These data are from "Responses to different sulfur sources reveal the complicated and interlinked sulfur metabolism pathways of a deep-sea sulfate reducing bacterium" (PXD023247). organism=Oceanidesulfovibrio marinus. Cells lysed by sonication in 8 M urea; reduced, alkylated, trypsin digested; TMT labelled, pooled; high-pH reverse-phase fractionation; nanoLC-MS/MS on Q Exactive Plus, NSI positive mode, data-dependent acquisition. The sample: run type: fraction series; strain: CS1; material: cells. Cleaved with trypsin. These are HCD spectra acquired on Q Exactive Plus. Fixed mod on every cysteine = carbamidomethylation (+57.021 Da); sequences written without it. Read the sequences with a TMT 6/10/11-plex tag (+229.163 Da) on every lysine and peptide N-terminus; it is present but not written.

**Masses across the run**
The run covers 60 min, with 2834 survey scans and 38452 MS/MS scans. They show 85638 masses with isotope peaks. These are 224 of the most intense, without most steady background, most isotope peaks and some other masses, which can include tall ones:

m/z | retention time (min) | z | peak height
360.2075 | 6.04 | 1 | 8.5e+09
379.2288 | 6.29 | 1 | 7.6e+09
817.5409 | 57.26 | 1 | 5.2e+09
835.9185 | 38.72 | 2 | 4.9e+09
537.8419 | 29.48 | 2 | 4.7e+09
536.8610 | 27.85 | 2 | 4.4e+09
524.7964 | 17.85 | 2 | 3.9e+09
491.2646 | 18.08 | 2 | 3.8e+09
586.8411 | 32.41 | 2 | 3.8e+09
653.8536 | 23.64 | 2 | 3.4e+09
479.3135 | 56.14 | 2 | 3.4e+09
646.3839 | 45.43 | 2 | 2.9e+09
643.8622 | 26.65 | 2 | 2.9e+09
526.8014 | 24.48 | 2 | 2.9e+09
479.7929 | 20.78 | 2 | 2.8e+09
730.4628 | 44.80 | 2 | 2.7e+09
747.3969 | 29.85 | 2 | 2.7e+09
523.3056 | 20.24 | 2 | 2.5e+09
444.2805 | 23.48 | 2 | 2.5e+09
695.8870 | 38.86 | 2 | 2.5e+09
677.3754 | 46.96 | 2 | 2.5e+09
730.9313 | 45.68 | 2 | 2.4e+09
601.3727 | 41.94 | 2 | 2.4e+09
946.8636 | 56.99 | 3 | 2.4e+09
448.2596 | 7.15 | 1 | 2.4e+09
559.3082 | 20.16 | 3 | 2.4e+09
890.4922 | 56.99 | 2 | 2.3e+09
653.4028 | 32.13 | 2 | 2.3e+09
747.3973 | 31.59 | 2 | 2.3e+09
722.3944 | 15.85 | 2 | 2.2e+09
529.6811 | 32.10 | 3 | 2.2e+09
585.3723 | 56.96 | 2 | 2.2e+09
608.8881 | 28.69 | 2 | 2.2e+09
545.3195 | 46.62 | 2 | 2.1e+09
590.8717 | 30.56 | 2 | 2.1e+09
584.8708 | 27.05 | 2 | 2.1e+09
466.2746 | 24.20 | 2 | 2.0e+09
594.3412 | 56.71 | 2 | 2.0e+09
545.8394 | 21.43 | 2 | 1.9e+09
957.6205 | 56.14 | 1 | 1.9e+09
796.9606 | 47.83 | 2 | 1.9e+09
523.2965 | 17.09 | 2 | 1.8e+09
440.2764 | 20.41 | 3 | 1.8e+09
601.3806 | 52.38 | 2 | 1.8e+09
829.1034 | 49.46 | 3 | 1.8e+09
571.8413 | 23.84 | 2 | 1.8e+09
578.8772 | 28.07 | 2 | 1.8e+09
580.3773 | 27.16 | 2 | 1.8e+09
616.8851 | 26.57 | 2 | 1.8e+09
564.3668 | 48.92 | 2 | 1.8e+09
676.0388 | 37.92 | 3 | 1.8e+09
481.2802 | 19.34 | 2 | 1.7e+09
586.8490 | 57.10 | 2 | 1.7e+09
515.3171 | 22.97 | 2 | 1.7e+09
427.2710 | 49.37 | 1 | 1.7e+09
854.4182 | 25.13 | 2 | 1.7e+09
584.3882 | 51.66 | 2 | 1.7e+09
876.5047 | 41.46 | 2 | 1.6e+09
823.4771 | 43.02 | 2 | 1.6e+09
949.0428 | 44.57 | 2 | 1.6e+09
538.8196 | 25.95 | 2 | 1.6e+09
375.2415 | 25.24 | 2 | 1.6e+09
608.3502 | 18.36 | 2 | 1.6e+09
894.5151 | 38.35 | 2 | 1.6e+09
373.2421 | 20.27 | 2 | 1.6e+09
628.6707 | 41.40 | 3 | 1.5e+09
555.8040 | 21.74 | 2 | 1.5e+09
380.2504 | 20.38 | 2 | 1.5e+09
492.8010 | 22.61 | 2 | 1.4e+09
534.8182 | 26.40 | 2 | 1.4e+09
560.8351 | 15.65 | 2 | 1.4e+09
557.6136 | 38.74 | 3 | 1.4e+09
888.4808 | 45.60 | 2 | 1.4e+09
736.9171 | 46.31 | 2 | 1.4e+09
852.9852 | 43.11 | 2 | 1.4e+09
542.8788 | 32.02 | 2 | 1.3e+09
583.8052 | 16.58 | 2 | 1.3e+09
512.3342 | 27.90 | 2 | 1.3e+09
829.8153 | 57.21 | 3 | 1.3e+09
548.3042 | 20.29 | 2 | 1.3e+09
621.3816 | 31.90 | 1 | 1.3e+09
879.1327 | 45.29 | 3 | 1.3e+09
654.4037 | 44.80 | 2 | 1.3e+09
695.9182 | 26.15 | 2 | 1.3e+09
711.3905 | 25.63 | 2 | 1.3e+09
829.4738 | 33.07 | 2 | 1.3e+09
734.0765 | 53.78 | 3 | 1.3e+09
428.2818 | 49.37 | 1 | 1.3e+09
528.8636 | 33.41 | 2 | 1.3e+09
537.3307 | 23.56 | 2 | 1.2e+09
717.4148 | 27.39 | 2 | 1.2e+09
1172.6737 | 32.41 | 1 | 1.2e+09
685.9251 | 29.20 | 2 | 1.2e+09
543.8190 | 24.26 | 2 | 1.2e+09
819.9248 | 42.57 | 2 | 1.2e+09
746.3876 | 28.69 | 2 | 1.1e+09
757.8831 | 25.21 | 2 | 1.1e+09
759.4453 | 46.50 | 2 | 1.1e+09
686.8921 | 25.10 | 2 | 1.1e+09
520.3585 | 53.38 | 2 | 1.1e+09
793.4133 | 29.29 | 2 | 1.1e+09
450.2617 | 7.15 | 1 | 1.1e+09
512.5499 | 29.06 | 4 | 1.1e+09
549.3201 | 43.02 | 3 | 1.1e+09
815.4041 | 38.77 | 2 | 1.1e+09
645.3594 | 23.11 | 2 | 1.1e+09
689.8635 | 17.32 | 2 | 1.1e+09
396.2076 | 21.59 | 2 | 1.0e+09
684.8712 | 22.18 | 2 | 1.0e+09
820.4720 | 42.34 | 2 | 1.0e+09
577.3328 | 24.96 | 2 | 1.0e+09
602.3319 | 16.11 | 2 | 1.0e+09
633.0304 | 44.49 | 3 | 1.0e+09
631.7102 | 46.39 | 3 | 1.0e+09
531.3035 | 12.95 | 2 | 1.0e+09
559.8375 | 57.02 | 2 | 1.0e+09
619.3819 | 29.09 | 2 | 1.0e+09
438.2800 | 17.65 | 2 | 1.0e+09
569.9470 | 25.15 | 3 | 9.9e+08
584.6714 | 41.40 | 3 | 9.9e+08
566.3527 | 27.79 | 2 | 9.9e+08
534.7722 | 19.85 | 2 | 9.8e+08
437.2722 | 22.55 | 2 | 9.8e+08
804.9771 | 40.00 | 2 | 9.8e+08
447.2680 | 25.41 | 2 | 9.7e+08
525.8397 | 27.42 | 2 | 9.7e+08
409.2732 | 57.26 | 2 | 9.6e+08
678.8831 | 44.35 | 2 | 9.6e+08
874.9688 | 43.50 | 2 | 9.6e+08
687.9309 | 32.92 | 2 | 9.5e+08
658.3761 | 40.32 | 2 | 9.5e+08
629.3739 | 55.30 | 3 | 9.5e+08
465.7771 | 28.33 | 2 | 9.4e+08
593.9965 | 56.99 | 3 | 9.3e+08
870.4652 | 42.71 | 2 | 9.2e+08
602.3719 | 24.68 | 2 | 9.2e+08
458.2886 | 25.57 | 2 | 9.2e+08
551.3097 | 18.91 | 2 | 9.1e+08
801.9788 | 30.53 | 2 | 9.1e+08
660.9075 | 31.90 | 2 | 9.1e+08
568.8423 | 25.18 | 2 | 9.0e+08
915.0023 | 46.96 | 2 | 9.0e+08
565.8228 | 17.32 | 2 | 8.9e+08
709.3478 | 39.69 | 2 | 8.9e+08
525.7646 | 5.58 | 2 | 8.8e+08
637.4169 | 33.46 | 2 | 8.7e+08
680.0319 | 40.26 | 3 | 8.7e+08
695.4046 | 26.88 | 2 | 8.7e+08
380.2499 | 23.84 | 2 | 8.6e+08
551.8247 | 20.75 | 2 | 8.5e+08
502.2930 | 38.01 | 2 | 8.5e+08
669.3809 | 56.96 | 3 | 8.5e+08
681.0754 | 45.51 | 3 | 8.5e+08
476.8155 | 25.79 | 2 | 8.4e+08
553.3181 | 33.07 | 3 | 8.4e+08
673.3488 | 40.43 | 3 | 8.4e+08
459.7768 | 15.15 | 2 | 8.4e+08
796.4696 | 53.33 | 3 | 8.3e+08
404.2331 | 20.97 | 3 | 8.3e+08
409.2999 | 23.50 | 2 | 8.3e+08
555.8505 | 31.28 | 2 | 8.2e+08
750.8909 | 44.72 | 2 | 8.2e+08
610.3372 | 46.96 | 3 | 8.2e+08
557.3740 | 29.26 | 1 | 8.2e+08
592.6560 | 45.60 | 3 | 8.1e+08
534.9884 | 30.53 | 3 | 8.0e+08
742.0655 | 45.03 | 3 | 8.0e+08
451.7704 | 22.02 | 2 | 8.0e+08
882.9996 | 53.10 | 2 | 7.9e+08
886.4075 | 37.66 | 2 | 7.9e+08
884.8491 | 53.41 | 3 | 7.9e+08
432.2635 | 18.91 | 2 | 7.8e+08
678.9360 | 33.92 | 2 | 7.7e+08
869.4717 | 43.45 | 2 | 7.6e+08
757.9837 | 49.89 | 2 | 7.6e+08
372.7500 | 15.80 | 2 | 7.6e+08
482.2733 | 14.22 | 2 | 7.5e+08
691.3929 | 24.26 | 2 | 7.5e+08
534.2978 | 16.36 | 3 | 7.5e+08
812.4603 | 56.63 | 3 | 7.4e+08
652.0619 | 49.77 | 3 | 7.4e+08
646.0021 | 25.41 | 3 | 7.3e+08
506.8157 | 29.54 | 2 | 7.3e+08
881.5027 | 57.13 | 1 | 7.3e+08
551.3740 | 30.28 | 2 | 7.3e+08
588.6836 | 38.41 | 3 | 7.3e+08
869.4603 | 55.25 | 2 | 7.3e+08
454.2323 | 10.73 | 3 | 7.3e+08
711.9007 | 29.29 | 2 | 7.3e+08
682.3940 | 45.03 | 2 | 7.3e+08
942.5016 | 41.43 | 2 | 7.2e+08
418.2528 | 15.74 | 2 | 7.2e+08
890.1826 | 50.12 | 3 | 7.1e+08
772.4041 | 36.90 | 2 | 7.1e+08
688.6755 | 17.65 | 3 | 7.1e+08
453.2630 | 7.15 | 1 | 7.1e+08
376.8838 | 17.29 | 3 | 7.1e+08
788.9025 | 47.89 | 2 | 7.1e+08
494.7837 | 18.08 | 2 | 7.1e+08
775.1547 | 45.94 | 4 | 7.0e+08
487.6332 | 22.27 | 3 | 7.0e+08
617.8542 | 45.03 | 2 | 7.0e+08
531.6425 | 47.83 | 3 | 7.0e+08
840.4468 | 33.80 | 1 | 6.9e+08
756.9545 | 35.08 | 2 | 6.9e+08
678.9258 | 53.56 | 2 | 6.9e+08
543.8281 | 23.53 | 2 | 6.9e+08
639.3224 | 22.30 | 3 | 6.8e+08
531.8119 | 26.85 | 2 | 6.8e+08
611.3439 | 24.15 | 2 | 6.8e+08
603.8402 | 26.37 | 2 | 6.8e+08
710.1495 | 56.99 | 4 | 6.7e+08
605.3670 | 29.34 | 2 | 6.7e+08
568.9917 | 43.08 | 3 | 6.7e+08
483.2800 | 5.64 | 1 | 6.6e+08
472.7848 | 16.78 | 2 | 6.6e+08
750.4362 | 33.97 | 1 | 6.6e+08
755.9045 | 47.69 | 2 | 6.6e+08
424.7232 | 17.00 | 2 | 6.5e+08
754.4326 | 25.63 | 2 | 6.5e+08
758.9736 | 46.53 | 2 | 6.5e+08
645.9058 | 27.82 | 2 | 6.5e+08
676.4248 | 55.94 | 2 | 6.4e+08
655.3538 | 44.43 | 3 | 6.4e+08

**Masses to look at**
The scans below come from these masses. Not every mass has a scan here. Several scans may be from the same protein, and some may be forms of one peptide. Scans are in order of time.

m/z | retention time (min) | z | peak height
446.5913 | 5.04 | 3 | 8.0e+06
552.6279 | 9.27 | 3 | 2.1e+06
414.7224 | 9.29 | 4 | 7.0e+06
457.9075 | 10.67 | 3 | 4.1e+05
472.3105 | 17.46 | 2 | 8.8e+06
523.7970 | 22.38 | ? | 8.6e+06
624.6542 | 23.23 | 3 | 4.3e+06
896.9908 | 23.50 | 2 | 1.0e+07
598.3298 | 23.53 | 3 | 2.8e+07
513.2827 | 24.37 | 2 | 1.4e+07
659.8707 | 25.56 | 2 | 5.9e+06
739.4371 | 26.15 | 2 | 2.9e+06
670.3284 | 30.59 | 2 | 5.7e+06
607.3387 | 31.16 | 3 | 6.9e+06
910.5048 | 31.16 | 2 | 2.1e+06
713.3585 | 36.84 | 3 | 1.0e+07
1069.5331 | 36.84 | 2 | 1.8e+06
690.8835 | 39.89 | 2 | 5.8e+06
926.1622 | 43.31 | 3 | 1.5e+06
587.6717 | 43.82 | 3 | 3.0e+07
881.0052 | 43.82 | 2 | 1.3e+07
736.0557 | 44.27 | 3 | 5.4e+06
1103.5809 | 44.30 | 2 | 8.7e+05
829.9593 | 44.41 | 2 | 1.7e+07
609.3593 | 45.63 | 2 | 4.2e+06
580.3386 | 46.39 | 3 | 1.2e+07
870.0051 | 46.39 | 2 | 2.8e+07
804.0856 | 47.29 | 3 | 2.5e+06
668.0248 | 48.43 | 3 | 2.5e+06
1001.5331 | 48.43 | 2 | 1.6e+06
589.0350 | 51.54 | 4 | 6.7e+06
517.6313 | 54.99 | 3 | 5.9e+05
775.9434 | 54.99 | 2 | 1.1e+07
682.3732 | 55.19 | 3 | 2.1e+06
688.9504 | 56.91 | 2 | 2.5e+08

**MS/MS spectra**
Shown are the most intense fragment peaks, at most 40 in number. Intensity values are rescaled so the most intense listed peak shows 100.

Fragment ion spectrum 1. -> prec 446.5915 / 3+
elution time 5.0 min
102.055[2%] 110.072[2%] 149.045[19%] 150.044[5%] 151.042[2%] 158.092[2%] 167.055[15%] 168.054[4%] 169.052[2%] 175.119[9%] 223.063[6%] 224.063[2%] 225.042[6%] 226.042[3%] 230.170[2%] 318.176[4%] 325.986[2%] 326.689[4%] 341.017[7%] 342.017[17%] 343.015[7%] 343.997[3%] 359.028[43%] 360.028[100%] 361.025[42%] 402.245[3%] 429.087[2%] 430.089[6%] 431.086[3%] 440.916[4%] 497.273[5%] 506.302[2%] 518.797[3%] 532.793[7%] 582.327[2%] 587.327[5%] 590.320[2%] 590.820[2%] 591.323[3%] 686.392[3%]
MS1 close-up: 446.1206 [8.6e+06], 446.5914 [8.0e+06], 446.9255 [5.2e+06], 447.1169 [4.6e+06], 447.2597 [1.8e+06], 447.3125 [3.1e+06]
Potential peptides:
1. RHEVGQGAVR - 0.90
Fragment ions: 175.12 is y1, 402.25 is y4, 587.33 is y6, 686.39 is y7, 326.69 is b3++, 497.27 is b7++, 532.79 is b8++, 582.33 is b9++, 158.09 is y1-NH3, 506.30 is b2-NH3, 318.18 is b3-NH3++, 440.92 is parent-NH3+++, 102.06 is Imm-E, 110.07 is Imm-H, 230.17 is cleaved tag

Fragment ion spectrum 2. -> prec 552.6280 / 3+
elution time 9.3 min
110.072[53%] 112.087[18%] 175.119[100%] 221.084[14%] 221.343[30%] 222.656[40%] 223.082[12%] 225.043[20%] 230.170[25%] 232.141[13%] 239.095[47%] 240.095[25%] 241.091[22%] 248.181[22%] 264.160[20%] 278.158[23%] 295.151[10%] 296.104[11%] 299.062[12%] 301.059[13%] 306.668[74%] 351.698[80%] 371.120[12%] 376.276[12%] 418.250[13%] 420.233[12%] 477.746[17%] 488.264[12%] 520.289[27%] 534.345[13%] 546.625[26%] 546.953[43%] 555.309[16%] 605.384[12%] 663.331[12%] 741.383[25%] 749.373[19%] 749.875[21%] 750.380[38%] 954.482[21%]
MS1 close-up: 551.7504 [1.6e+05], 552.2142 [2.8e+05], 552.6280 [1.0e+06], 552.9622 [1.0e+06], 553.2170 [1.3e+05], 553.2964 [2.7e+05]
Potential peptides:
1. TSHGLNDEEIRR - 0.99
Fragment ions: 175.12 is y1, 222.66 is y3++, 351.70 is y5++, 418.25 is b2, 555.31 is b3, 278.16 is b3++, 306.67 is b4++, 420.23 is b6++, 954.48 is b7, 477.75 is b7++, 663.33 is b10++, 741.38 is b11++, 546.63 is parent-H2O+++, 546.95 is parent-NH3+++, 110.07 is Imm-H, 112.09 is Imm-R-NH3, 230.17 is cleaved tag

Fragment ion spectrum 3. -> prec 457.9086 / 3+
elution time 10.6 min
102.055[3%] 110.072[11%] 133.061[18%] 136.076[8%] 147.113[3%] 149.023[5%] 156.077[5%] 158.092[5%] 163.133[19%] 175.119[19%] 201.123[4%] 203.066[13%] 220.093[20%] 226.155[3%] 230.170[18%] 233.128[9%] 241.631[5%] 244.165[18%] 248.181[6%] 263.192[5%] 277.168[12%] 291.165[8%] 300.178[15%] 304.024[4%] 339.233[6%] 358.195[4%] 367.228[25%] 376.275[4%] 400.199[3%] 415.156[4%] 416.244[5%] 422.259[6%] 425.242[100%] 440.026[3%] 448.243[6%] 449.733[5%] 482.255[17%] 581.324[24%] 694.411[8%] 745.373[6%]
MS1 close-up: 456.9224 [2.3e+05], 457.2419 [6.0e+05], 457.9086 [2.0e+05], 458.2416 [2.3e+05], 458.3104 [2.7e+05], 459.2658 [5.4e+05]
Potential peptides: none found

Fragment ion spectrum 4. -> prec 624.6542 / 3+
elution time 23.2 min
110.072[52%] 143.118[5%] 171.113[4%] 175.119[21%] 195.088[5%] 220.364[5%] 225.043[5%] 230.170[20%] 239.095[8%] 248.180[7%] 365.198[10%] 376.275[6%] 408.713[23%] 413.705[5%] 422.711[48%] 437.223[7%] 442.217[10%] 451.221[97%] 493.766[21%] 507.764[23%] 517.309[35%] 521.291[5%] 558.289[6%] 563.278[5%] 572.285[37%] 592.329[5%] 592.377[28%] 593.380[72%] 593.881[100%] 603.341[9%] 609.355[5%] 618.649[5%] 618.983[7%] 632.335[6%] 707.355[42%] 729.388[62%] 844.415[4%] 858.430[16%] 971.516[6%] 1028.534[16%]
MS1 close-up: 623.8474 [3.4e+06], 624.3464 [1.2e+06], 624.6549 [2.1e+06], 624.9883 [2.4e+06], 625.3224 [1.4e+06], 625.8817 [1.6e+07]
Potential peptides:
1. YQADHGLEPDGLATR - 0.99
Fragment ions: 175.12 is y1, 517.31 is y5, 632.34 is y6, 729.39 is y7, 365.20 is y7++, 858.43 is y8, 971.52 is y9, 1028.53 is y10, 521.29 is b2, 592.33 is b3, 707.36 is b4, 844.42 is b5, 422.71 is b5++, 451.22 is b6++, 507.76 is b7++, 572.29 is b8++, 413.71 is b5-H2O++, 442.22 is b6-H2O++, 563.28 is b8-H2O++, 618.65 is parent-H2O+++, 618.98 is parent-NH3+++, 143.12 is internal GL-CO, 171.11 is internal GL, 195.09 is internal HG, 110.07 is Imm-H, 230.17 is cleaved tag

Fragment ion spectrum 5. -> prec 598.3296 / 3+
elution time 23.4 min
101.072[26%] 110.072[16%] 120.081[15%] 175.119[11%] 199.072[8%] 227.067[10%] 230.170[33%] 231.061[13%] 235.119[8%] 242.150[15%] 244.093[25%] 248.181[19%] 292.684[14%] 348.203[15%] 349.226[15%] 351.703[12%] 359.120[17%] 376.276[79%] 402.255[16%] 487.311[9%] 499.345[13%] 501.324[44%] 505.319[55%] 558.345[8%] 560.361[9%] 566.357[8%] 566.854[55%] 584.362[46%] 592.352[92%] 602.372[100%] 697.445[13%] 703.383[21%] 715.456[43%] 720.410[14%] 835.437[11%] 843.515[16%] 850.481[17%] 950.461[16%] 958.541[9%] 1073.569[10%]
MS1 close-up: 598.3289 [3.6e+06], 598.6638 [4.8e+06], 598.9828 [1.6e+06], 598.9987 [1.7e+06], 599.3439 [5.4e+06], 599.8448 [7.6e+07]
Potential peptides:
1. ATVTLQDDQSEK - 0.99
Fragment ions: 376.28 is y1, 505.32 is y2, 592.35 is y3, 720.41 is y4, 835.44 is y5, 950.46 is y6, 402.26 is b2, 501.32 is b3, 602.37 is b4, 715.46 is b5, 843.52 is b6, 958.54 is b7, 1073.57 is b8, 487.31 is y2-H2O, 703.38 is y4-NH3, 351.70 is y4-H2O++, 584.36 is b4-H2O, 697.45 is b5-H2O, 231.06 is internal DD, 242.15 is internal LQ, 244.09 is internal QD, 359.12 is internal QDD, 101.07 is Imm-Q, 230.17 is cleaved tag

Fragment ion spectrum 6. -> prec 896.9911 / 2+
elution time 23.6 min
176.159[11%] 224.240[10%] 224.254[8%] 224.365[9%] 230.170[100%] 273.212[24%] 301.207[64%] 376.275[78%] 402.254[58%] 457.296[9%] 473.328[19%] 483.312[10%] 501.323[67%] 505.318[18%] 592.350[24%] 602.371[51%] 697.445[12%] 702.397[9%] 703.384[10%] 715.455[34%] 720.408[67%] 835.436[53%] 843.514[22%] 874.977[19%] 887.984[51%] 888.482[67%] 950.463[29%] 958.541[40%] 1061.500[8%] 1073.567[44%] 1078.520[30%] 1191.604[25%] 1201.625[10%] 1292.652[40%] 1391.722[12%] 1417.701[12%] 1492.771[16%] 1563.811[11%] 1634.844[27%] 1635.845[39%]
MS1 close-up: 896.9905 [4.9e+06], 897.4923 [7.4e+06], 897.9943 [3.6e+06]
The same neutral mass as scan 5, at another charge and at about the same time. The peaks in common include scan 5's b7, b8, y1, y2, y3, y4, y5 and y6.
Potential peptides:
1. ATVTLQDDQSEK - 0.99
Fragment ions: 376.28 is y1, 505.32 is y2, 592.35 is y3, 720.41 is y4, 835.44 is y5, 950.46 is y6, 1078.52 is y7, 1191.60 is y8, 1292.65 is y9, 1391.72 is y10, 1492.77 is y11, 301.21 is b1, 402.25 is b2, 501.32 is b3, 602.37 is b4, 715.46 is b5, 843.51 is b6, 958.54 is b7, 1073.57 is b8, 1201.63 is b9, 1417.70 is b11, 702.40 is y4-H2O, 703.38 is y4-NH3, 1061.50 is y7-NH3, 483.31 is b3-H2O, 697.45 is b5-H2O, 273.21 is a1, 473.33 is a3, 887.98 is parent-H2O++, 888.48 is parent-NH3++, 230.17 is cleaved tag

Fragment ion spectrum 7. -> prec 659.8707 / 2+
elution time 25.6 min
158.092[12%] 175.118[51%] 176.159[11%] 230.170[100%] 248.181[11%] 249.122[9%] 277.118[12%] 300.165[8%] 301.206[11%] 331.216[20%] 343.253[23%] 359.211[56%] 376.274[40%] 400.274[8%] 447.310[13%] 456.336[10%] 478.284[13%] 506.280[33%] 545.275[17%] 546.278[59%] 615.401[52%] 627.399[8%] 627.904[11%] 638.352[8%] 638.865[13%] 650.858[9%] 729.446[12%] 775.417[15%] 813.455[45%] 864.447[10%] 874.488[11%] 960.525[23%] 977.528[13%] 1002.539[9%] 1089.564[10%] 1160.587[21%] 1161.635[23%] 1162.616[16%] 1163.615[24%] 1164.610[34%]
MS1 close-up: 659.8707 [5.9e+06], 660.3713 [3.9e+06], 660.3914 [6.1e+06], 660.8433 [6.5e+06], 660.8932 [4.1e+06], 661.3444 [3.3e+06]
Potential peptides:
1. EFPATVQAAR - 0.99
Fragment ions: 175.12 is y1, 813.46 is y8, 960.53 is y9, 359.21 is b1, 506.28 is b2, 775.42 is b5, 874.49 is b6, 1002.54 is b7, 158.09 is y1-NH3, 300.17 is y3-NH3, 331.22 is a1, 478.28 is a2, 650.86 is parent-H2O++, 230.17 is cleaved tag

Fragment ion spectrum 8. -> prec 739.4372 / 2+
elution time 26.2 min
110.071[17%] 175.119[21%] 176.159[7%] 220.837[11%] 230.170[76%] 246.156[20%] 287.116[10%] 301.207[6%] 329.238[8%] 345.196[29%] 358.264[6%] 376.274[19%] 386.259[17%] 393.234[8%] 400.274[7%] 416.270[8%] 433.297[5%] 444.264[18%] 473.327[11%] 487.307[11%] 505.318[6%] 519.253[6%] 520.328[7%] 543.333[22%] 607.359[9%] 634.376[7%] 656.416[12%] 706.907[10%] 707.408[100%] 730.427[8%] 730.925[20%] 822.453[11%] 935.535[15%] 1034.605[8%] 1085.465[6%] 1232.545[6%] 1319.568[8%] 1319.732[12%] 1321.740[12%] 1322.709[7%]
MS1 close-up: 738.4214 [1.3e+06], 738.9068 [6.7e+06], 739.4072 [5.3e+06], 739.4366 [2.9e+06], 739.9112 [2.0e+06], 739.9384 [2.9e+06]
Potential peptides:
1. DVVLNTSSGK - 0.99
Fragment ions: 376.27 is y1, 433.30 is y2, 520.33 is y3, 607.36 is y4, 822.45 is y6, 935.54 is y7, 1034.61 is y8, 345.20 is b1, 444.26 is b2, 543.33 is b3, 656.42 is b4, 358.26 is y1-H2O, 416.27 is a2, 730.43 is parent-H2O++, 730.93 is parent-NH3++, 230.17 is cleaved tag

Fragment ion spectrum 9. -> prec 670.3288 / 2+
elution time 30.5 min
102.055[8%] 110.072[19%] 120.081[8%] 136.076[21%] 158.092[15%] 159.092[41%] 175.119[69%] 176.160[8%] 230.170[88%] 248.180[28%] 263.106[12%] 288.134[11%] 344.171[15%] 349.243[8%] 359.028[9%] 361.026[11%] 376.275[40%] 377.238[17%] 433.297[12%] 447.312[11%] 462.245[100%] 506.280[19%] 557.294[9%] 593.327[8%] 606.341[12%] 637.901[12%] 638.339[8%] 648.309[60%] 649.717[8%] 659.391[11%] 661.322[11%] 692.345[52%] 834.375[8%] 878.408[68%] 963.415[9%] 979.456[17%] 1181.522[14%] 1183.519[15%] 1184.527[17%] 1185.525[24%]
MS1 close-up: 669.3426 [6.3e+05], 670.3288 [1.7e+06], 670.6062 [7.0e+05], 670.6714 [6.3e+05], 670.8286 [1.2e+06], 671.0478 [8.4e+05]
Potential peptides:
1. FEADADTWR - 0.99
Fragment ions: 175.12 is y1, 462.25 is y3, 648.31 is y5, 834.38 is y7, 963.42 is y8, 377.24 is b1, 506.28 is b2, 692.35 is b4, 878.41 is b6, 979.46 is b7, 158.09 is y1-NH3, 344.17 is y2-NH3, 349.24 is a1, 661.32 is parent-H2O++, 288.13 is internal TW, 102.06 is Imm-E, 120.08 is Imm-F, 159.09 is Imm-W, 230.17 is cleaved tag

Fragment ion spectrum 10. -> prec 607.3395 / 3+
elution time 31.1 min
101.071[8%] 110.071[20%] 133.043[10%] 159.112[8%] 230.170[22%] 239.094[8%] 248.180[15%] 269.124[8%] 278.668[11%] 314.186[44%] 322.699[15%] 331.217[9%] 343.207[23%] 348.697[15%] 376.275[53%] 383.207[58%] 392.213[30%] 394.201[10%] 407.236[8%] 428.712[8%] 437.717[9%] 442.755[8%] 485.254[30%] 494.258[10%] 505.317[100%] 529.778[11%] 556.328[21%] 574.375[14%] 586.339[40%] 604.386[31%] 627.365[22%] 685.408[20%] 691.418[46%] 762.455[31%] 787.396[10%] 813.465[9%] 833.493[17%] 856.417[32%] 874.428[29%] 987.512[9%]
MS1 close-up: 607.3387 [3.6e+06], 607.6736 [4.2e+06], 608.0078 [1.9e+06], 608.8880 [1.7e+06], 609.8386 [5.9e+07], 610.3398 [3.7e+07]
Potential peptides:
1. TPQACSLAASVEK - 0.99
Fragment ions: 376.28 is y1, 505.32 is y2, 604.39 is y3, 691.42 is y4, 762.46 is y5, 833.49 is y6, 331.22 is b1, 556.33 is b3, 627.37 is b4, 787.40 is b5, 874.43 is b6, 987.51 is b7, 856.42 is b6-H2O, 101.07 is Imm-Q, 133.04 is Imm-C(cam), 230.17 is cleaved tag

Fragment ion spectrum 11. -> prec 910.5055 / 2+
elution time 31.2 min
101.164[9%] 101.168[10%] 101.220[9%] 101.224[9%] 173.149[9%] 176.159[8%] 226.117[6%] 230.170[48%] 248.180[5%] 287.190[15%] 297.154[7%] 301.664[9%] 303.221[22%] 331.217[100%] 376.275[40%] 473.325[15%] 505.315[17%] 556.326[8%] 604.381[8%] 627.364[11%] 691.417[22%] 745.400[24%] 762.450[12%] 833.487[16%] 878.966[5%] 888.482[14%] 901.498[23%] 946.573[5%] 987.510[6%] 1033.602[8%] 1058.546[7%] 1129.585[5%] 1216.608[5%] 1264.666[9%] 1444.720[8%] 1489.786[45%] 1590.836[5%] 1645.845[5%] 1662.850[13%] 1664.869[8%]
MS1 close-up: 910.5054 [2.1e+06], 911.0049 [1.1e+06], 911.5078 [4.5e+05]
Same neutral mass as scan 10, in a different charge state and at about the same time. Recurring here: that scan's b4, b7, y1, y2, y3, y4, y5 and y6.
Potential peptides:
1. TPQACSLAASVEK - 0.99
Fragment ions: 376.28 is y1, 505.32 is y2, 604.38 is y3, 691.42 is y4, 762.45 is y5, 833.49 is y6, 946.57 is y7, 1033.60 is y8, 1264.67 is y10, 1489.79 is y12, 745.40 is y12++, 331.22 is b1, 556.33 is b3, 627.36 is b4, 987.51 is b7, 1058.55 is b8, 1129.59 is b9, 1216.61 is b10, 1444.72 is b12, 303.22 is a1, 901.50 is parent-H2O++, 226.12 is internal PQ, 297.15 is internal PQA, 230.17 is cleaved tag

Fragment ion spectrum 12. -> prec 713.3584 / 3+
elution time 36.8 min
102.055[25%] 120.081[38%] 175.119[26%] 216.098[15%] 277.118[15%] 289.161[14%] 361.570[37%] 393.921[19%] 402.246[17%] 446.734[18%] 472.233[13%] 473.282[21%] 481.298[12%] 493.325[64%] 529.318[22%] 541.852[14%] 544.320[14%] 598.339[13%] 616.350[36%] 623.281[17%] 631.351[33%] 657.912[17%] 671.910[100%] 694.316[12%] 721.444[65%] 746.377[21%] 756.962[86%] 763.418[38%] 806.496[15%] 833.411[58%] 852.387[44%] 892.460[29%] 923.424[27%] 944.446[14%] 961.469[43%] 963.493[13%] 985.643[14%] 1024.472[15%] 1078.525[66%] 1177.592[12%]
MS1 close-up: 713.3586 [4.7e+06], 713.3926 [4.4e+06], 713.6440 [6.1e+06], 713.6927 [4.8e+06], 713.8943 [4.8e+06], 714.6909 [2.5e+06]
Potential peptides:
1. EGLSFEADVQSDSAALNR - 0.99
Fragment ions: 175.12 is y1, 289.16 is y2, 402.25 is y3, 473.28 is y4, 544.32 is y5, 631.35 is y6, 746.38 is y7, 833.41 is y8, 961.47 is y9, 529.32 is b3, 616.35 is b4, 763.42 is b5, 892.46 is b6, 963.49 is b7, 1078.53 is b8, 1177.59 is b9, 944.45 is y9-NH3, 472.23 is y9-H2O++, 598.34 is b4-H2O, 216.10 is internal QS, 277.12 is internal FE, 102.06 is Imm-E, 120.08 is Imm-F
Further peaks fit a co-eluting peptide: STKPLPPYVAVNTTAGTASEMTR/4 at m/z 713.39, with 623.28 is y5, 694.32 is y6, 852.39 is y8, 923.42 is y9, 985.64 is b5, 1024.47 is y10

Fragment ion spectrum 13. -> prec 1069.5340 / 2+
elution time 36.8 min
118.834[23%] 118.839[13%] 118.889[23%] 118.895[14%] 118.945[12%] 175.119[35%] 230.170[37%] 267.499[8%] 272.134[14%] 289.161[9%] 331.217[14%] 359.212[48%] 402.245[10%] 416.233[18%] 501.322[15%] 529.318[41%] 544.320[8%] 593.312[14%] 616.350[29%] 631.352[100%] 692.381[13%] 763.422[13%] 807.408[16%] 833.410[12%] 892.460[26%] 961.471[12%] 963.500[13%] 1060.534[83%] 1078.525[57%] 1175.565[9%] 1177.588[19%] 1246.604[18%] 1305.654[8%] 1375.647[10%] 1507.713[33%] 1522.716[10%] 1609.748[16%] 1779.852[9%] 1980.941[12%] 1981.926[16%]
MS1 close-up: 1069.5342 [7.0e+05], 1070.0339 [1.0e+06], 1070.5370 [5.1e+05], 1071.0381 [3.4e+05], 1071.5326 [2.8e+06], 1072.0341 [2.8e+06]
Same neutral mass as scan 12, in a different charge state and at about the same time. Recurring here: that scan's b9, y1, y2, y3, y5, y6, y8 and y9.
Potential peptides:
1. EGLSFEADVQSDSAALNR - 0.99
Fragment ions: 175.12 is y1, 289.16 is y2, 402.25 is y3, 544.32 is y5, 631.35 is y6, 833.41 is y8, 961.47 is y9, 1060.53 is y10, 1175.57 is y11, 1246.60 is y12, 1375.65 is y13, 1522.72 is y14, 1609.75 is y15, 1779.85 is y17, 359.21 is b1, 416.23 is b2, 529.32 is b3, 616.35 is b4, 763.42 is b5, 892.46 is b6, 963.50 is b7, 1078.53 is b8, 1177.59 is b9, 1305.65 is b10, 1507.71 is b12, 272.13 is y2-NH3, 331.22 is a1, 501.32 is a3, 230.17 is cleaved tag

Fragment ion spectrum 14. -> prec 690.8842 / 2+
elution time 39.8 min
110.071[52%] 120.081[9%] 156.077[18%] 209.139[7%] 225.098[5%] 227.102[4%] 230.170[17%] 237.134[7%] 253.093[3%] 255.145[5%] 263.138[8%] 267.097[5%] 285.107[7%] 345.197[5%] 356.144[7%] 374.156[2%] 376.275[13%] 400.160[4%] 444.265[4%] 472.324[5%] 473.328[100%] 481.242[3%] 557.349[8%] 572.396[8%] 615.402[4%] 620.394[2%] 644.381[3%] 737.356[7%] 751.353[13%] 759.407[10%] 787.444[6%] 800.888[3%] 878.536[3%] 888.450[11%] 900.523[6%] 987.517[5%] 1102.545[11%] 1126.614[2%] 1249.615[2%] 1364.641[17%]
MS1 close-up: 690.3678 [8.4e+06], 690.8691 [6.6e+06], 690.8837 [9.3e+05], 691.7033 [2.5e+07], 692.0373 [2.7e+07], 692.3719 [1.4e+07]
Potential peptides:
1. DLVTELPEVH - 0.98
Fragment ions: 156.08 is y1, 255.15 is y2, 481.24 is y4, 345.20 is b1, 557.35 is b3, 787.44 is b5, 900.52 is b6, 1126.61 is b8, 237.13 is y2-H2O, 110.07 is Imm-H, 230.17 is cleaved tag

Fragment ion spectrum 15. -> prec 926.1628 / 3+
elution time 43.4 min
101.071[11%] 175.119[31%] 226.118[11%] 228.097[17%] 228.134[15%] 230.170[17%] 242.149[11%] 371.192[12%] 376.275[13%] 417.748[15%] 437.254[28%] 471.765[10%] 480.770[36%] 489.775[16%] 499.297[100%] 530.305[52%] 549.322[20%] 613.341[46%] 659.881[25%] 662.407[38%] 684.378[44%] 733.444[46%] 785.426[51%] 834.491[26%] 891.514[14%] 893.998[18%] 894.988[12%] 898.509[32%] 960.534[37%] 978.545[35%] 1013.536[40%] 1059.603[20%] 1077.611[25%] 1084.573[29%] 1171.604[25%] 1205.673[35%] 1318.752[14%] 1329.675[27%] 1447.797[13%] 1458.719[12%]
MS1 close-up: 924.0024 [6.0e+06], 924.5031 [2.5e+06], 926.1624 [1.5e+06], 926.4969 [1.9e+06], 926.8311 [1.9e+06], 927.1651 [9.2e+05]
Potential peptides:
1. GYVLATGSVQLEGTSADLTANPQVR - 0.99
Fragment ions: 175.12 is y1, 499.30 is y4, 613.34 is y5, 684.38 is y6, 785.43 is y7, 898.51 is y8, 1013.54 is y9, 1084.57 is y10, 1171.60 is y11, 1329.68 is y13, 1458.72 is y14, 549.32 is b3, 662.41 is b4, 733.44 is b5, 834.49 is b6, 891.51 is b7, 978.55 is b8, 1077.61 is b9, 1205.67 is b10, 1318.75 is b11, 1447.80 is b12, 960.53 is b8-H2O, 1059.60 is b9-H2O, 226.12 is internal PQ, 228.13 is internal VQ, 242.15 is internal QL, 371.19 is internal QLE, 101.07 is Imm-Q, 230.17 is cleaved tag

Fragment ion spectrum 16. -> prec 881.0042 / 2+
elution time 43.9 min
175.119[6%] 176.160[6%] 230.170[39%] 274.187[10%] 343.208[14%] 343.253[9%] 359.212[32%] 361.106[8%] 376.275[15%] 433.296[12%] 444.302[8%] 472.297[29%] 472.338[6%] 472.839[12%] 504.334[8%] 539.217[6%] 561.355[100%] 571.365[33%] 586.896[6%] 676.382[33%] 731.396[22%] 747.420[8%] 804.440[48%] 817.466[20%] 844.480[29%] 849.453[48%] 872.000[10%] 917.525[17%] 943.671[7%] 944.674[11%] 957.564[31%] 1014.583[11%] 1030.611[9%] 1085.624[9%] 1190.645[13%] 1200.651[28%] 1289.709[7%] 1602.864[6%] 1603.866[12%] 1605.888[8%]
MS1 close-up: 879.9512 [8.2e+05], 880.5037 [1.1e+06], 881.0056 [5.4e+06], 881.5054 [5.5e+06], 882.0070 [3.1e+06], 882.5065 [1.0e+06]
Potential peptides:
1. EIVCLIGAN[Deamidated]GAGK - 0.99
Fragment ions: 376.28 is y1, 433.30 is y2, 504.33 is y3, 561.36 is y4, 676.38 is y5, 747.42 is y6, 804.44 is y7, 917.53 is y8, 1030.61 is y9, 1190.65 is y10, 1289.71 is y11, 359.21 is b1, 472.30 is b2, 571.37 is b3, 731.40 is b4, 844.48 is b5, 957.56 is b6, 1014.58 is b7, 1085.62 is b8, 1200.65 is b9, 444.30 is a2, 872.00 is parent-H2O++, 230.17 is cleaved tag

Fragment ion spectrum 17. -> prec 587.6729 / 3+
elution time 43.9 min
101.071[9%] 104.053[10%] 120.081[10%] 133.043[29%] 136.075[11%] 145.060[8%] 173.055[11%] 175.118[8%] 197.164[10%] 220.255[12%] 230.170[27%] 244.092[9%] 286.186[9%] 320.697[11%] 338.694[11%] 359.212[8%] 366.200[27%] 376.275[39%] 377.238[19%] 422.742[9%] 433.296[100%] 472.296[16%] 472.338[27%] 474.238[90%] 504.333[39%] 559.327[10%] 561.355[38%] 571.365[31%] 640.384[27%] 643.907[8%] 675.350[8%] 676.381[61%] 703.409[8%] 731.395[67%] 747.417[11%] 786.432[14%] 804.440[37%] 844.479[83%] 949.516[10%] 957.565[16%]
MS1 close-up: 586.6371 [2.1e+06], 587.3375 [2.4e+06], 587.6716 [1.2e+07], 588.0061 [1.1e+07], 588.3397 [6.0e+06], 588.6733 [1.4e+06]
The same neutral mass as scan 16, at another charge and at about the same time. Shared peaks include that scan's b6, y1, y2, y3, y4, y5, y6 and y7.
Potential peptides:
1. EIVCLIGAN[Deamidated]GAGK - 0.99
Fragment ions: 376.28 is y1, 433.30 is y2, 504.33 is y3, 561.36 is y4, 676.38 is y5, 338.69 is y5++, 747.42 is y6, 804.44 is y7, 359.21 is b1, 472.30 is b2, 571.37 is b3, 731.40 is b4, 844.48 is b5, 957.57 is b6, 145.06 is internal N[Deamidated]G-CO, 173.06 is internal N[Deamidated]G, 244.09 is internal GAN[Deamidated], 133.04 is Imm-C(cam), 230.17 is cleaved tag

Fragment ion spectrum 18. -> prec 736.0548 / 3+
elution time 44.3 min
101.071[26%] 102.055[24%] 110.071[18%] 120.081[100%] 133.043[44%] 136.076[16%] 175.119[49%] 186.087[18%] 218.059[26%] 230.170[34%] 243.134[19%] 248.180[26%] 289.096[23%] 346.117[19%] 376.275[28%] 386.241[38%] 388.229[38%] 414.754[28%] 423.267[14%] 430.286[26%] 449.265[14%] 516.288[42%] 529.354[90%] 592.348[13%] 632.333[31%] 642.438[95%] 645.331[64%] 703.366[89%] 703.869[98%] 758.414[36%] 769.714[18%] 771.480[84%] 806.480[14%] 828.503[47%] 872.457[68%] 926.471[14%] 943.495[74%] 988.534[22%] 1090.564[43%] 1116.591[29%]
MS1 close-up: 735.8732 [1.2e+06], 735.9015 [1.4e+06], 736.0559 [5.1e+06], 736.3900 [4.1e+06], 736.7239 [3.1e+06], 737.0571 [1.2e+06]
Potential peptides:
1. SIVLEGCQFANLEQGGVR - 0.99
Fragment ions: 175.12 is y1, 388.23 is y4, 516.29 is y5, 645.33 is y6, 758.41 is y7, 872.46 is y8, 943.50 is y9, 1090.56 is y10, 430.29 is b2, 529.35 is b3, 642.44 is b4, 771.48 is b5, 828.50 is b6, 988.53 is b7, 1116.59 is b8, 926.47 is y9-NH3, 186.09 is internal AN, 218.06 is internal GC, 243.13 is internal LE, 289.10 is internal CQ, 346.12 is internal GCQ, 101.07 is Imm-Q, 102.06 is Imm-E, 120.08 is Imm-F, 133.04 is Imm-C(cam), 230.17 is cleaved tag

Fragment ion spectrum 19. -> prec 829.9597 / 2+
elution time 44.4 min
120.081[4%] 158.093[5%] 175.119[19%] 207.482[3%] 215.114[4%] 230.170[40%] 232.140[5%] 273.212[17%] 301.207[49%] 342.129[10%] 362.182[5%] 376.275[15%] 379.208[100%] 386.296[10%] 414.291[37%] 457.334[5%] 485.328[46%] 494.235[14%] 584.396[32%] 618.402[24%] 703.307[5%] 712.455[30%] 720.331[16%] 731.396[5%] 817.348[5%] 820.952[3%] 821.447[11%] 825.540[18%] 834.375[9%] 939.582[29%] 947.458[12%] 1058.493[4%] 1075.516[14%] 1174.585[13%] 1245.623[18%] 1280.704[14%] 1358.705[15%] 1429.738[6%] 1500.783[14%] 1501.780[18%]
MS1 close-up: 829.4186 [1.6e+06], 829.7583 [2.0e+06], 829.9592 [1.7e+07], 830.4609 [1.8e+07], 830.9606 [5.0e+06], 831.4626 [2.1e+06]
Potential peptides:
1. ALAVQLNPEDFGR - 0.99
Fragment ions: 175.12 is y1, 232.14 is y2, 379.21 is y3, 494.24 is y4, 720.33 is y6, 834.38 is y7, 947.46 is y8, 1075.52 is y9, 1174.59 is y10, 1245.62 is y11, 1358.71 is y12, 301.21 is b1, 414.29 is b2, 485.33 is b3, 584.40 is b4, 712.46 is b5, 825.54 is b6, 939.58 is b7, 1280.70 is b10, 158.09 is y1-NH3, 215.11 is y2-NH3, 362.18 is y3-NH3, 703.31 is y6-NH3, 817.35 is y7-NH3, 1058.49 is y9-NH3, 273.21 is a1, 386.30 is a2, 457.33 is a3, 820.95 is parent-H2O++, 821.45 is parent-NH3++, 342.13 is internal PED, 120.08 is Imm-F, 230.17 is cleaved tag

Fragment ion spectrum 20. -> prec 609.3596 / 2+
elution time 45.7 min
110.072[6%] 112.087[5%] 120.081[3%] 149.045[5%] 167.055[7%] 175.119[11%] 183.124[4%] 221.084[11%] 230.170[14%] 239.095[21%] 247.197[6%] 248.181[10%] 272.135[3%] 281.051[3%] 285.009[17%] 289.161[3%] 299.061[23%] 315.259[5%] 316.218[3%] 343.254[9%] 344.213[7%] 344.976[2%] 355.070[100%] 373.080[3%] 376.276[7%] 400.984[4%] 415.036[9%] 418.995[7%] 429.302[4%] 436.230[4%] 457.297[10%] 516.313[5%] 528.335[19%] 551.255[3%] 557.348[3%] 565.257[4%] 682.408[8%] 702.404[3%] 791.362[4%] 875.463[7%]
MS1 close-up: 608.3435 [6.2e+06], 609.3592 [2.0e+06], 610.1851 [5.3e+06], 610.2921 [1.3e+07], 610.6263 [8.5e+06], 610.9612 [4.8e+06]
Potential peptides:
1. LPFDEVIR - 0.35
Fragment ions: 175.12 is y1, 516.31 is y4, 875.46 is y7, 343.25 is b1, 702.40 is b4, 315.26 is a1, 112.09 is Imm-R-NH3, 120.08 is Imm-F, 230.17 is cleaved tag

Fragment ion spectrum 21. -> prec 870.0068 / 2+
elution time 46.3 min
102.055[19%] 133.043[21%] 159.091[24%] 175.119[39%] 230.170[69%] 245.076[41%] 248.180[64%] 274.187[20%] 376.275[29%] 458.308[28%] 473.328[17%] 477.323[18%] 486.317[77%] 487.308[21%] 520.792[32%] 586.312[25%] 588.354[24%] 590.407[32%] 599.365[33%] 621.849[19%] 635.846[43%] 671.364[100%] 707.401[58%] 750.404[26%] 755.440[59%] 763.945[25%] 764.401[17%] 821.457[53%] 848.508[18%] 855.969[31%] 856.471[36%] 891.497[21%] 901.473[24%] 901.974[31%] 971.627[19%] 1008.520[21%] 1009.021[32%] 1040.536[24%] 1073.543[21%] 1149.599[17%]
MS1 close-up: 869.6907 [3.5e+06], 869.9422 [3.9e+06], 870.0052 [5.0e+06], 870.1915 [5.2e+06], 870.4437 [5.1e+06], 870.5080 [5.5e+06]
Potential peptides:
1. GSITFLGEDITK - 0.90
Fragment ions: 376.28 is y1, 477.32 is y2, 590.41 is y3, 891.50 is y6, 487.31 is b3, 588.35 is b4, 848.51 is b6, 1149.60 is b9, 102.06 is Imm-E, 230.17 is cleaved tag

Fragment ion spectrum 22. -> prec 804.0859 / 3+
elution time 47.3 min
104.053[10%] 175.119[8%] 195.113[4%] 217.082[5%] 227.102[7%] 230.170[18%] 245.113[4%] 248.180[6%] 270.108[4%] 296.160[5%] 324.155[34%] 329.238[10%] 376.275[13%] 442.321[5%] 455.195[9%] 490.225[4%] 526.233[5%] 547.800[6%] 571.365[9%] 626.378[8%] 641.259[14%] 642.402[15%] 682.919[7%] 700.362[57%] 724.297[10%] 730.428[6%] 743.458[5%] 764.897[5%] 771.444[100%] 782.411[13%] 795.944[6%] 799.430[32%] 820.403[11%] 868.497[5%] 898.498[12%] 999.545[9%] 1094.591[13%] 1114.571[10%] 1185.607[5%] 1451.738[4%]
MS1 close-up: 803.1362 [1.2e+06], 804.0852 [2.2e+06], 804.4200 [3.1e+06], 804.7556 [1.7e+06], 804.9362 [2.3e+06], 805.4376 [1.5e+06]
Potential peptides:
1. VIEAEPPEMADTVVPLRDEA - 0.99
Fragment ions: 490.23 is y4, 700.36 is y6, 799.43 is y7, 898.50 is y8, 999.55 is y9, 1114.57 is y10, 1185.61 is y11, 820.40 is y15++, 329.24 is b1, 442.32 is b2, 571.37 is b3, 642.40 is b4, 771.44 is b5, 868.50 is b6, 1094.59 is b8, 195.11 is internal PP, 217.08 is internal DT, 227.10 is internal EP, 324.16 is internal EPP, 455.20 is internal PPEM, 526.23 is internal PPEMA, 641.26 is internal PPEMAD, 104.05 is Imm-M, 230.17 is cleaved tag

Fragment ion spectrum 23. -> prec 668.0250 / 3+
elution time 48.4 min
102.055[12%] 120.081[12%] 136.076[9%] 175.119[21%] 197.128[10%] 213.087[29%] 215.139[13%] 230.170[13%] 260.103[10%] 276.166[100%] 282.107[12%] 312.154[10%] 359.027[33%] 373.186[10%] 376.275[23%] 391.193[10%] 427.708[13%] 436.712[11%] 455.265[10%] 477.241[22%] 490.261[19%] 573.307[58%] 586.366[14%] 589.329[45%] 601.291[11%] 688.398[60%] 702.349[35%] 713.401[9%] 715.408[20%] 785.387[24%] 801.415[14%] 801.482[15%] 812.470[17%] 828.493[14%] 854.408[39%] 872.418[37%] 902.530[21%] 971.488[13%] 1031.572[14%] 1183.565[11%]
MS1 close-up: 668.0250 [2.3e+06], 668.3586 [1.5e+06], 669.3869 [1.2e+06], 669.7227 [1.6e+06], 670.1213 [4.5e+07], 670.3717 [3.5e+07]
Potential peptides:
1. DIDPDSVETLVVVDTR - 0.99
Fragment ions: 175.12 is y1, 276.17 is y2, 391.19 is y3, 490.26 is y4, 589.33 is y5, 688.40 is y6, 801.48 is y7, 902.53 is y8, 1031.57 is y9, 573.31 is b3, 785.39 is b5, 872.42 is b6, 971.49 is b7, 373.19 is y3-H2O, 854.41 is b6-H2O, 1183.57 is b9-H2O, 197.13 is internal TL-H2O, 213.09 is internal DP, 215.14 is internal TL, 102.06 is Imm-E, 230.17 is cleaved tag

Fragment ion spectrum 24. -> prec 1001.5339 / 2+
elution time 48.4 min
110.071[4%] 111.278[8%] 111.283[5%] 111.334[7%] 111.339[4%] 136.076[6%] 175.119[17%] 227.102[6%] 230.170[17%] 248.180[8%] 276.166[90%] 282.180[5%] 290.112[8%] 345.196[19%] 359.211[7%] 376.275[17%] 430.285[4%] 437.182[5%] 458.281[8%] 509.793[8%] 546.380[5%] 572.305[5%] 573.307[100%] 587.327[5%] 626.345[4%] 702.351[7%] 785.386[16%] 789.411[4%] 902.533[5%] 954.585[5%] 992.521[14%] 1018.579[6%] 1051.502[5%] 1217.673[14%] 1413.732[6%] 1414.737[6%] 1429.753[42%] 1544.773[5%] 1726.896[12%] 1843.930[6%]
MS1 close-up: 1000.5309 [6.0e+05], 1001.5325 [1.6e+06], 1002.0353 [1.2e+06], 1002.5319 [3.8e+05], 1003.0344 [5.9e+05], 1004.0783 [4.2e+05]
The same neutral mass as scan 23, at another charge and at about the same time. The peaks in common include that scan's b3, b5, y1, y2 and y8.
Potential peptides:
1. DIDPDSVETLVVVDTR - 0.99
Fragment ions: 175.12 is y1, 276.17 is y2, 902.53 is y8, 1217.67 is y11, 1429.75 is y13, 1544.77 is y14, 345.20 is b1, 458.28 is b2, 573.31 is b3, 785.39 is b5, 1413.73 is b11, 1726.90 is b14, 572.31 is y5-NH3, 430.29 is a2, 992.52 is parent-H2O++, 230.17 is cleaved tag, 1414.74 is b11 isotope

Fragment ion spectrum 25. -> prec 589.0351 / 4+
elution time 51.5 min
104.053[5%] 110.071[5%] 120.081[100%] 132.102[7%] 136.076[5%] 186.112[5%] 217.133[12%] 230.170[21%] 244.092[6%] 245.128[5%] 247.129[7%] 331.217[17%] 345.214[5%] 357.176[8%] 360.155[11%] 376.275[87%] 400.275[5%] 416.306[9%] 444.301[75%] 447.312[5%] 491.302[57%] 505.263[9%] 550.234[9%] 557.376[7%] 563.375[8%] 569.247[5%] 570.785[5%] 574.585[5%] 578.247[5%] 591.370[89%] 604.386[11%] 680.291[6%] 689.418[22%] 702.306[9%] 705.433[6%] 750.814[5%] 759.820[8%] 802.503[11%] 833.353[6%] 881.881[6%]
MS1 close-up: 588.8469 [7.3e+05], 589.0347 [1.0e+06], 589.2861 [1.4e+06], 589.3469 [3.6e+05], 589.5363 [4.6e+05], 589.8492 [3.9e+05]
Potential peptides: no peptide assigned

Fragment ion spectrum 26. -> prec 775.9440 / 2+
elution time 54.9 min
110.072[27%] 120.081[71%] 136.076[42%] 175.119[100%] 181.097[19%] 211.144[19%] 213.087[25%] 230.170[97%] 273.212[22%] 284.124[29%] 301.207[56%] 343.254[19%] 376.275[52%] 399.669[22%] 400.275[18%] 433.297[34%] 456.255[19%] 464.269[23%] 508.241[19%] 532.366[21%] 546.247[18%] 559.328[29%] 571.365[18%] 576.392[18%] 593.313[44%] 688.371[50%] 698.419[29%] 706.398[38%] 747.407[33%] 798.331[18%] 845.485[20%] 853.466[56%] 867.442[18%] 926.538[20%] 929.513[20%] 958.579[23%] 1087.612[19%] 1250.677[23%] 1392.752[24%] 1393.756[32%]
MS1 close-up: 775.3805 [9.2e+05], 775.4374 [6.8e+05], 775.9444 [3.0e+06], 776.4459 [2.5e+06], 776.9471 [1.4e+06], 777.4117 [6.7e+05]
Potential peptides:
1. AYELFPILAER - 0.99
Fragment ions: 175.12 is y1, 698.42 is y6, 845.49 is y7, 958.58 is y8, 1087.61 is y9, 1250.68 is y10, 301.21 is b1, 464.27 is b2, 593.31 is b3, 706.40 is b4, 853.47 is b5, 273.21 is a1, 211.14 is internal PI, 120.08 is Imm-F, 136.08 is Imm-Y, 230.17 is cleaved tag

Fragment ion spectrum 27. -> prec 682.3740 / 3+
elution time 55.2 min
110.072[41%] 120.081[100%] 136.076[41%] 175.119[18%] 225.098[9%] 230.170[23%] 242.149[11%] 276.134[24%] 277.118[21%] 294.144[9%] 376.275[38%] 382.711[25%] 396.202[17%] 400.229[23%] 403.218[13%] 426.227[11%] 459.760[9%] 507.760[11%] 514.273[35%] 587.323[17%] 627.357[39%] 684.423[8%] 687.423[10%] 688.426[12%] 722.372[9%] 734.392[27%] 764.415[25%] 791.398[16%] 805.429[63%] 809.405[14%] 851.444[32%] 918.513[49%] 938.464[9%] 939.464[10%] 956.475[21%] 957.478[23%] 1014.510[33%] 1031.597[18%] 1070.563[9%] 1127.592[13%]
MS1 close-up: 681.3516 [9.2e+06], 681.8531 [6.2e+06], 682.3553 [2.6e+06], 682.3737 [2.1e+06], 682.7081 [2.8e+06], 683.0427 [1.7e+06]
Potential peptides:
1. DELFALLYSHINPQR - 0.99
Fragment ions: 175.12 is y1, 400.23 is y3, 514.27 is y4, 627.36 is y5, 764.42 is y6, 382.71 is y6++, 851.44 is y7, 426.23 is y7++, 1014.51 is y8, 507.76 is y8++, 1127.59 is y9, 587.32 is b3, 734.39 is b4, 805.43 is b5, 918.51 is b6, 1031.60 is b7, 225.10 is internal SH, 110.07 is Imm-H, 120.08 is Imm-F, 136.08 is Imm-Y, 230.17 is cleaved tag

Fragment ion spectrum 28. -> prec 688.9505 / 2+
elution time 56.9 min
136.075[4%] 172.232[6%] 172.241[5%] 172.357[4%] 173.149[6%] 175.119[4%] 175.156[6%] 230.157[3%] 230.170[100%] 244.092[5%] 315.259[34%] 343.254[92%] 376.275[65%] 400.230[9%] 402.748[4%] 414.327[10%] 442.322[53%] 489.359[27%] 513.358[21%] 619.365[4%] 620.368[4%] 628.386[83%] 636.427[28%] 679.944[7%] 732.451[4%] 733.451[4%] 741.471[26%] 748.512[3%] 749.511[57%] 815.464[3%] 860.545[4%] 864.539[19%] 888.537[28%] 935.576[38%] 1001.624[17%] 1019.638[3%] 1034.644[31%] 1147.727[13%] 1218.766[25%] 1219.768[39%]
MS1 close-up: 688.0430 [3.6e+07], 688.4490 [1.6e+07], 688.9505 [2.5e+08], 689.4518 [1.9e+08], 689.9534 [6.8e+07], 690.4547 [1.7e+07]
Potential peptides:
1. LVADLFLK - 0.99
Fragment ions: 376.28 is y1, 489.36 is y2, 636.43 is y3, 749.51 is y4, 864.54 is y5, 935.58 is y6, 1034.64 is y7, 343.25 is b1, 442.32 is b2, 513.36 is b3, 628.39 is b4, 741.47 is b5, 888.54 is b6, 1001.62 is b7, 315.26 is a1, 414.33 is a2, 860.55 is a6, 679.94 is parent-H2O++, 230.17 is cleaved tag

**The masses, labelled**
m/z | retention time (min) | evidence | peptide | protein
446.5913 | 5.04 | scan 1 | RHEVGQGAVR | hypE
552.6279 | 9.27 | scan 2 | TSHGLNDEEIRR | GAF domain-containing protein (A0A6P1ZNC3)
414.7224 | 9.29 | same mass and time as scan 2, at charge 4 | TSHGLNDEEIRR | GAF domain-containing protein (A0A6P1ZNC3)
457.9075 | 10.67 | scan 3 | not assigned | -
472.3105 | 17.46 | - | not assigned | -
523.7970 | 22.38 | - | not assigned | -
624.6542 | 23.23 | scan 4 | YQADHGLEPDGLATR | Peptidoglycan binding domain-containing protein (A0ABX6NE79)
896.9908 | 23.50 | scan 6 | ATVTLQDDQSEK | GAF domain-containing protein (A0A6P1ZNC3)
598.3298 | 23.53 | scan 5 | ATVTLQDDQSEK | GAF domain-containing protein (A0A6P1ZNC3)
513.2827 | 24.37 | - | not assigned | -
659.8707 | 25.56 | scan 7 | EFPATVQAAR | Efflux RND transporter periplasmic adaptor subunit (A0A6P1ZBM2)
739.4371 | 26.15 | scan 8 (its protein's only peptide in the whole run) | DVVLNTSSGK | thi4 (rests on one peptide)
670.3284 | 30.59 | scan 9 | FEADADTWR | Efflux RND transporter periplasmic adaptor subunit (A0A6P1ZBM2)
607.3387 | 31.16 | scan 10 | TPQACSLAASVEK | Peptidoglycan binding domain-containing protein (A0ABX6NE79)
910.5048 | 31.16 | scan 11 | TPQACSLAASVEK | Peptidoglycan binding domain-containing protein (A0ABX6NE79)
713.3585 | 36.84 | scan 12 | EGLSFEADVQSDSAALNR | hypE
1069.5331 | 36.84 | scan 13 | EGLSFEADVQSDSAALNR | hypE
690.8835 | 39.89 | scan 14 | DLVTELPEVH | hypE
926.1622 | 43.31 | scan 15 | GYVLATGSVQLEGTSADLTANPQVR | ABC transporter ATP-binding protein (A0A6P1ZEP0)
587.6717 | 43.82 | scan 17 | EIVCLIGAN[Deamidated]GAGK | ABC transporter ATP-binding protein (A0A6P1ZEP0)
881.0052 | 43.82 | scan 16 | EIVCLIGAN[Deamidated]GAGK | ABC transporter ATP-binding protein (A0A6P1ZEP0)
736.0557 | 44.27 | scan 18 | SIVLEGCQFANLEQGGVR | Peptidoglycan binding domain-containing protein (A0ABX6NE79)
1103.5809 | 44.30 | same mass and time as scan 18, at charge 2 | SIVLEGCQFANLEQGGVR | Peptidoglycan binding domain-containing protein (A0ABX6NE79)
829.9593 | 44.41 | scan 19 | ALAVQLNPEDFGR | CBS domain-containing protein (A0A6P1ZJS4)
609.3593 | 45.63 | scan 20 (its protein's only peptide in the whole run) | LPFDEVIR (only a guess) | site-specific DNA-methyltransferase (adenine-specific) (A0ABX6NL86), if the peptide is right (rests on one peptide)
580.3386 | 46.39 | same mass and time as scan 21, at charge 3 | GSITFLGEDITK | ABC transporter ATP-binding protein (A0A6P1ZEP0)
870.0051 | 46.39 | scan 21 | GSITFLGEDITK | ABC transporter ATP-binding protein (A0A6P1ZEP0)
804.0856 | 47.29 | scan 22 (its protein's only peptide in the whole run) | VIEAEPPEMADTVVPLRDEA | Multidrug-efflux transporter (A0ABX6NEC3) (rests on one peptide)
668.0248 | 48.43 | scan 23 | DIDPDSVETLVVVDTR | CBS domain-containing protein (A0A6P1ZJS4)
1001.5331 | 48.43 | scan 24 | DIDPDSVETLVVVDTR | CBS domain-containing protein (A0A6P1ZJS4)
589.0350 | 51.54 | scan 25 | not assigned | -
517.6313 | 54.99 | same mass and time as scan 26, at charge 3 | AYELFPILAER | ABC transporter ATP-binding protein (A0A6P1ZEP0)
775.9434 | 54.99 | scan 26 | AYELFPILAER | ABC transporter ATP-binding protein (A0A6P1ZEP0)
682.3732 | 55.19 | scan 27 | DELFALLYSHINPQR | CBS domain-containing protein (A0A6P1ZJS4)
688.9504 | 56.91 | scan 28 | LVADLFLK | hypE

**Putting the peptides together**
- Scans 1, 12, 13, 14 and 28: 4 peptides of Hydrogenase expression/formation protein HypE (hypE, A0ABX6NI24). These scans cover residues 18-25, 185-202, 206-215 and 291-300 of its 342 residues.
- Scans 2, 5 and 6: 2 peptides of GAF domain-containing protein (DQK91_03645, A0A6P1ZNC3). These scans cover residues 46-57 and 62-73 of its 511 residues.
- Scans 4, 10, 11 and 18: 3 peptides of Peptidoglycan binding domain-containing protein (E8L03_08195, A0ABX6NE79). These scans cover residues 123-137, 486-498 and 525-542 of its 670 residues.
- Scans 7 and 9: 2 peptides of Efflux RND transporter periplasmic adaptor subunit (DQK91_18555, A0A6P1ZBM2). These scans cover residues 62-71 and 229-237 of its 370 residues.
- Scans 15, 16, 17, 21 and 26: 4 peptides of ABC transporter ATP-binding protein (DQK91_13005, A0A6P1ZEP0). These scans cover residues 28-40, 56-67, 117-127 and 204-228 of its 235 residues.
- Scans 19, 23, 24 and 27: 3 peptides of CBS domain-containing protein (DQK91_06255, A0A6P1ZJS4). These scans cover residues 71-86, 313-327 and 607-619 of its 917 residues.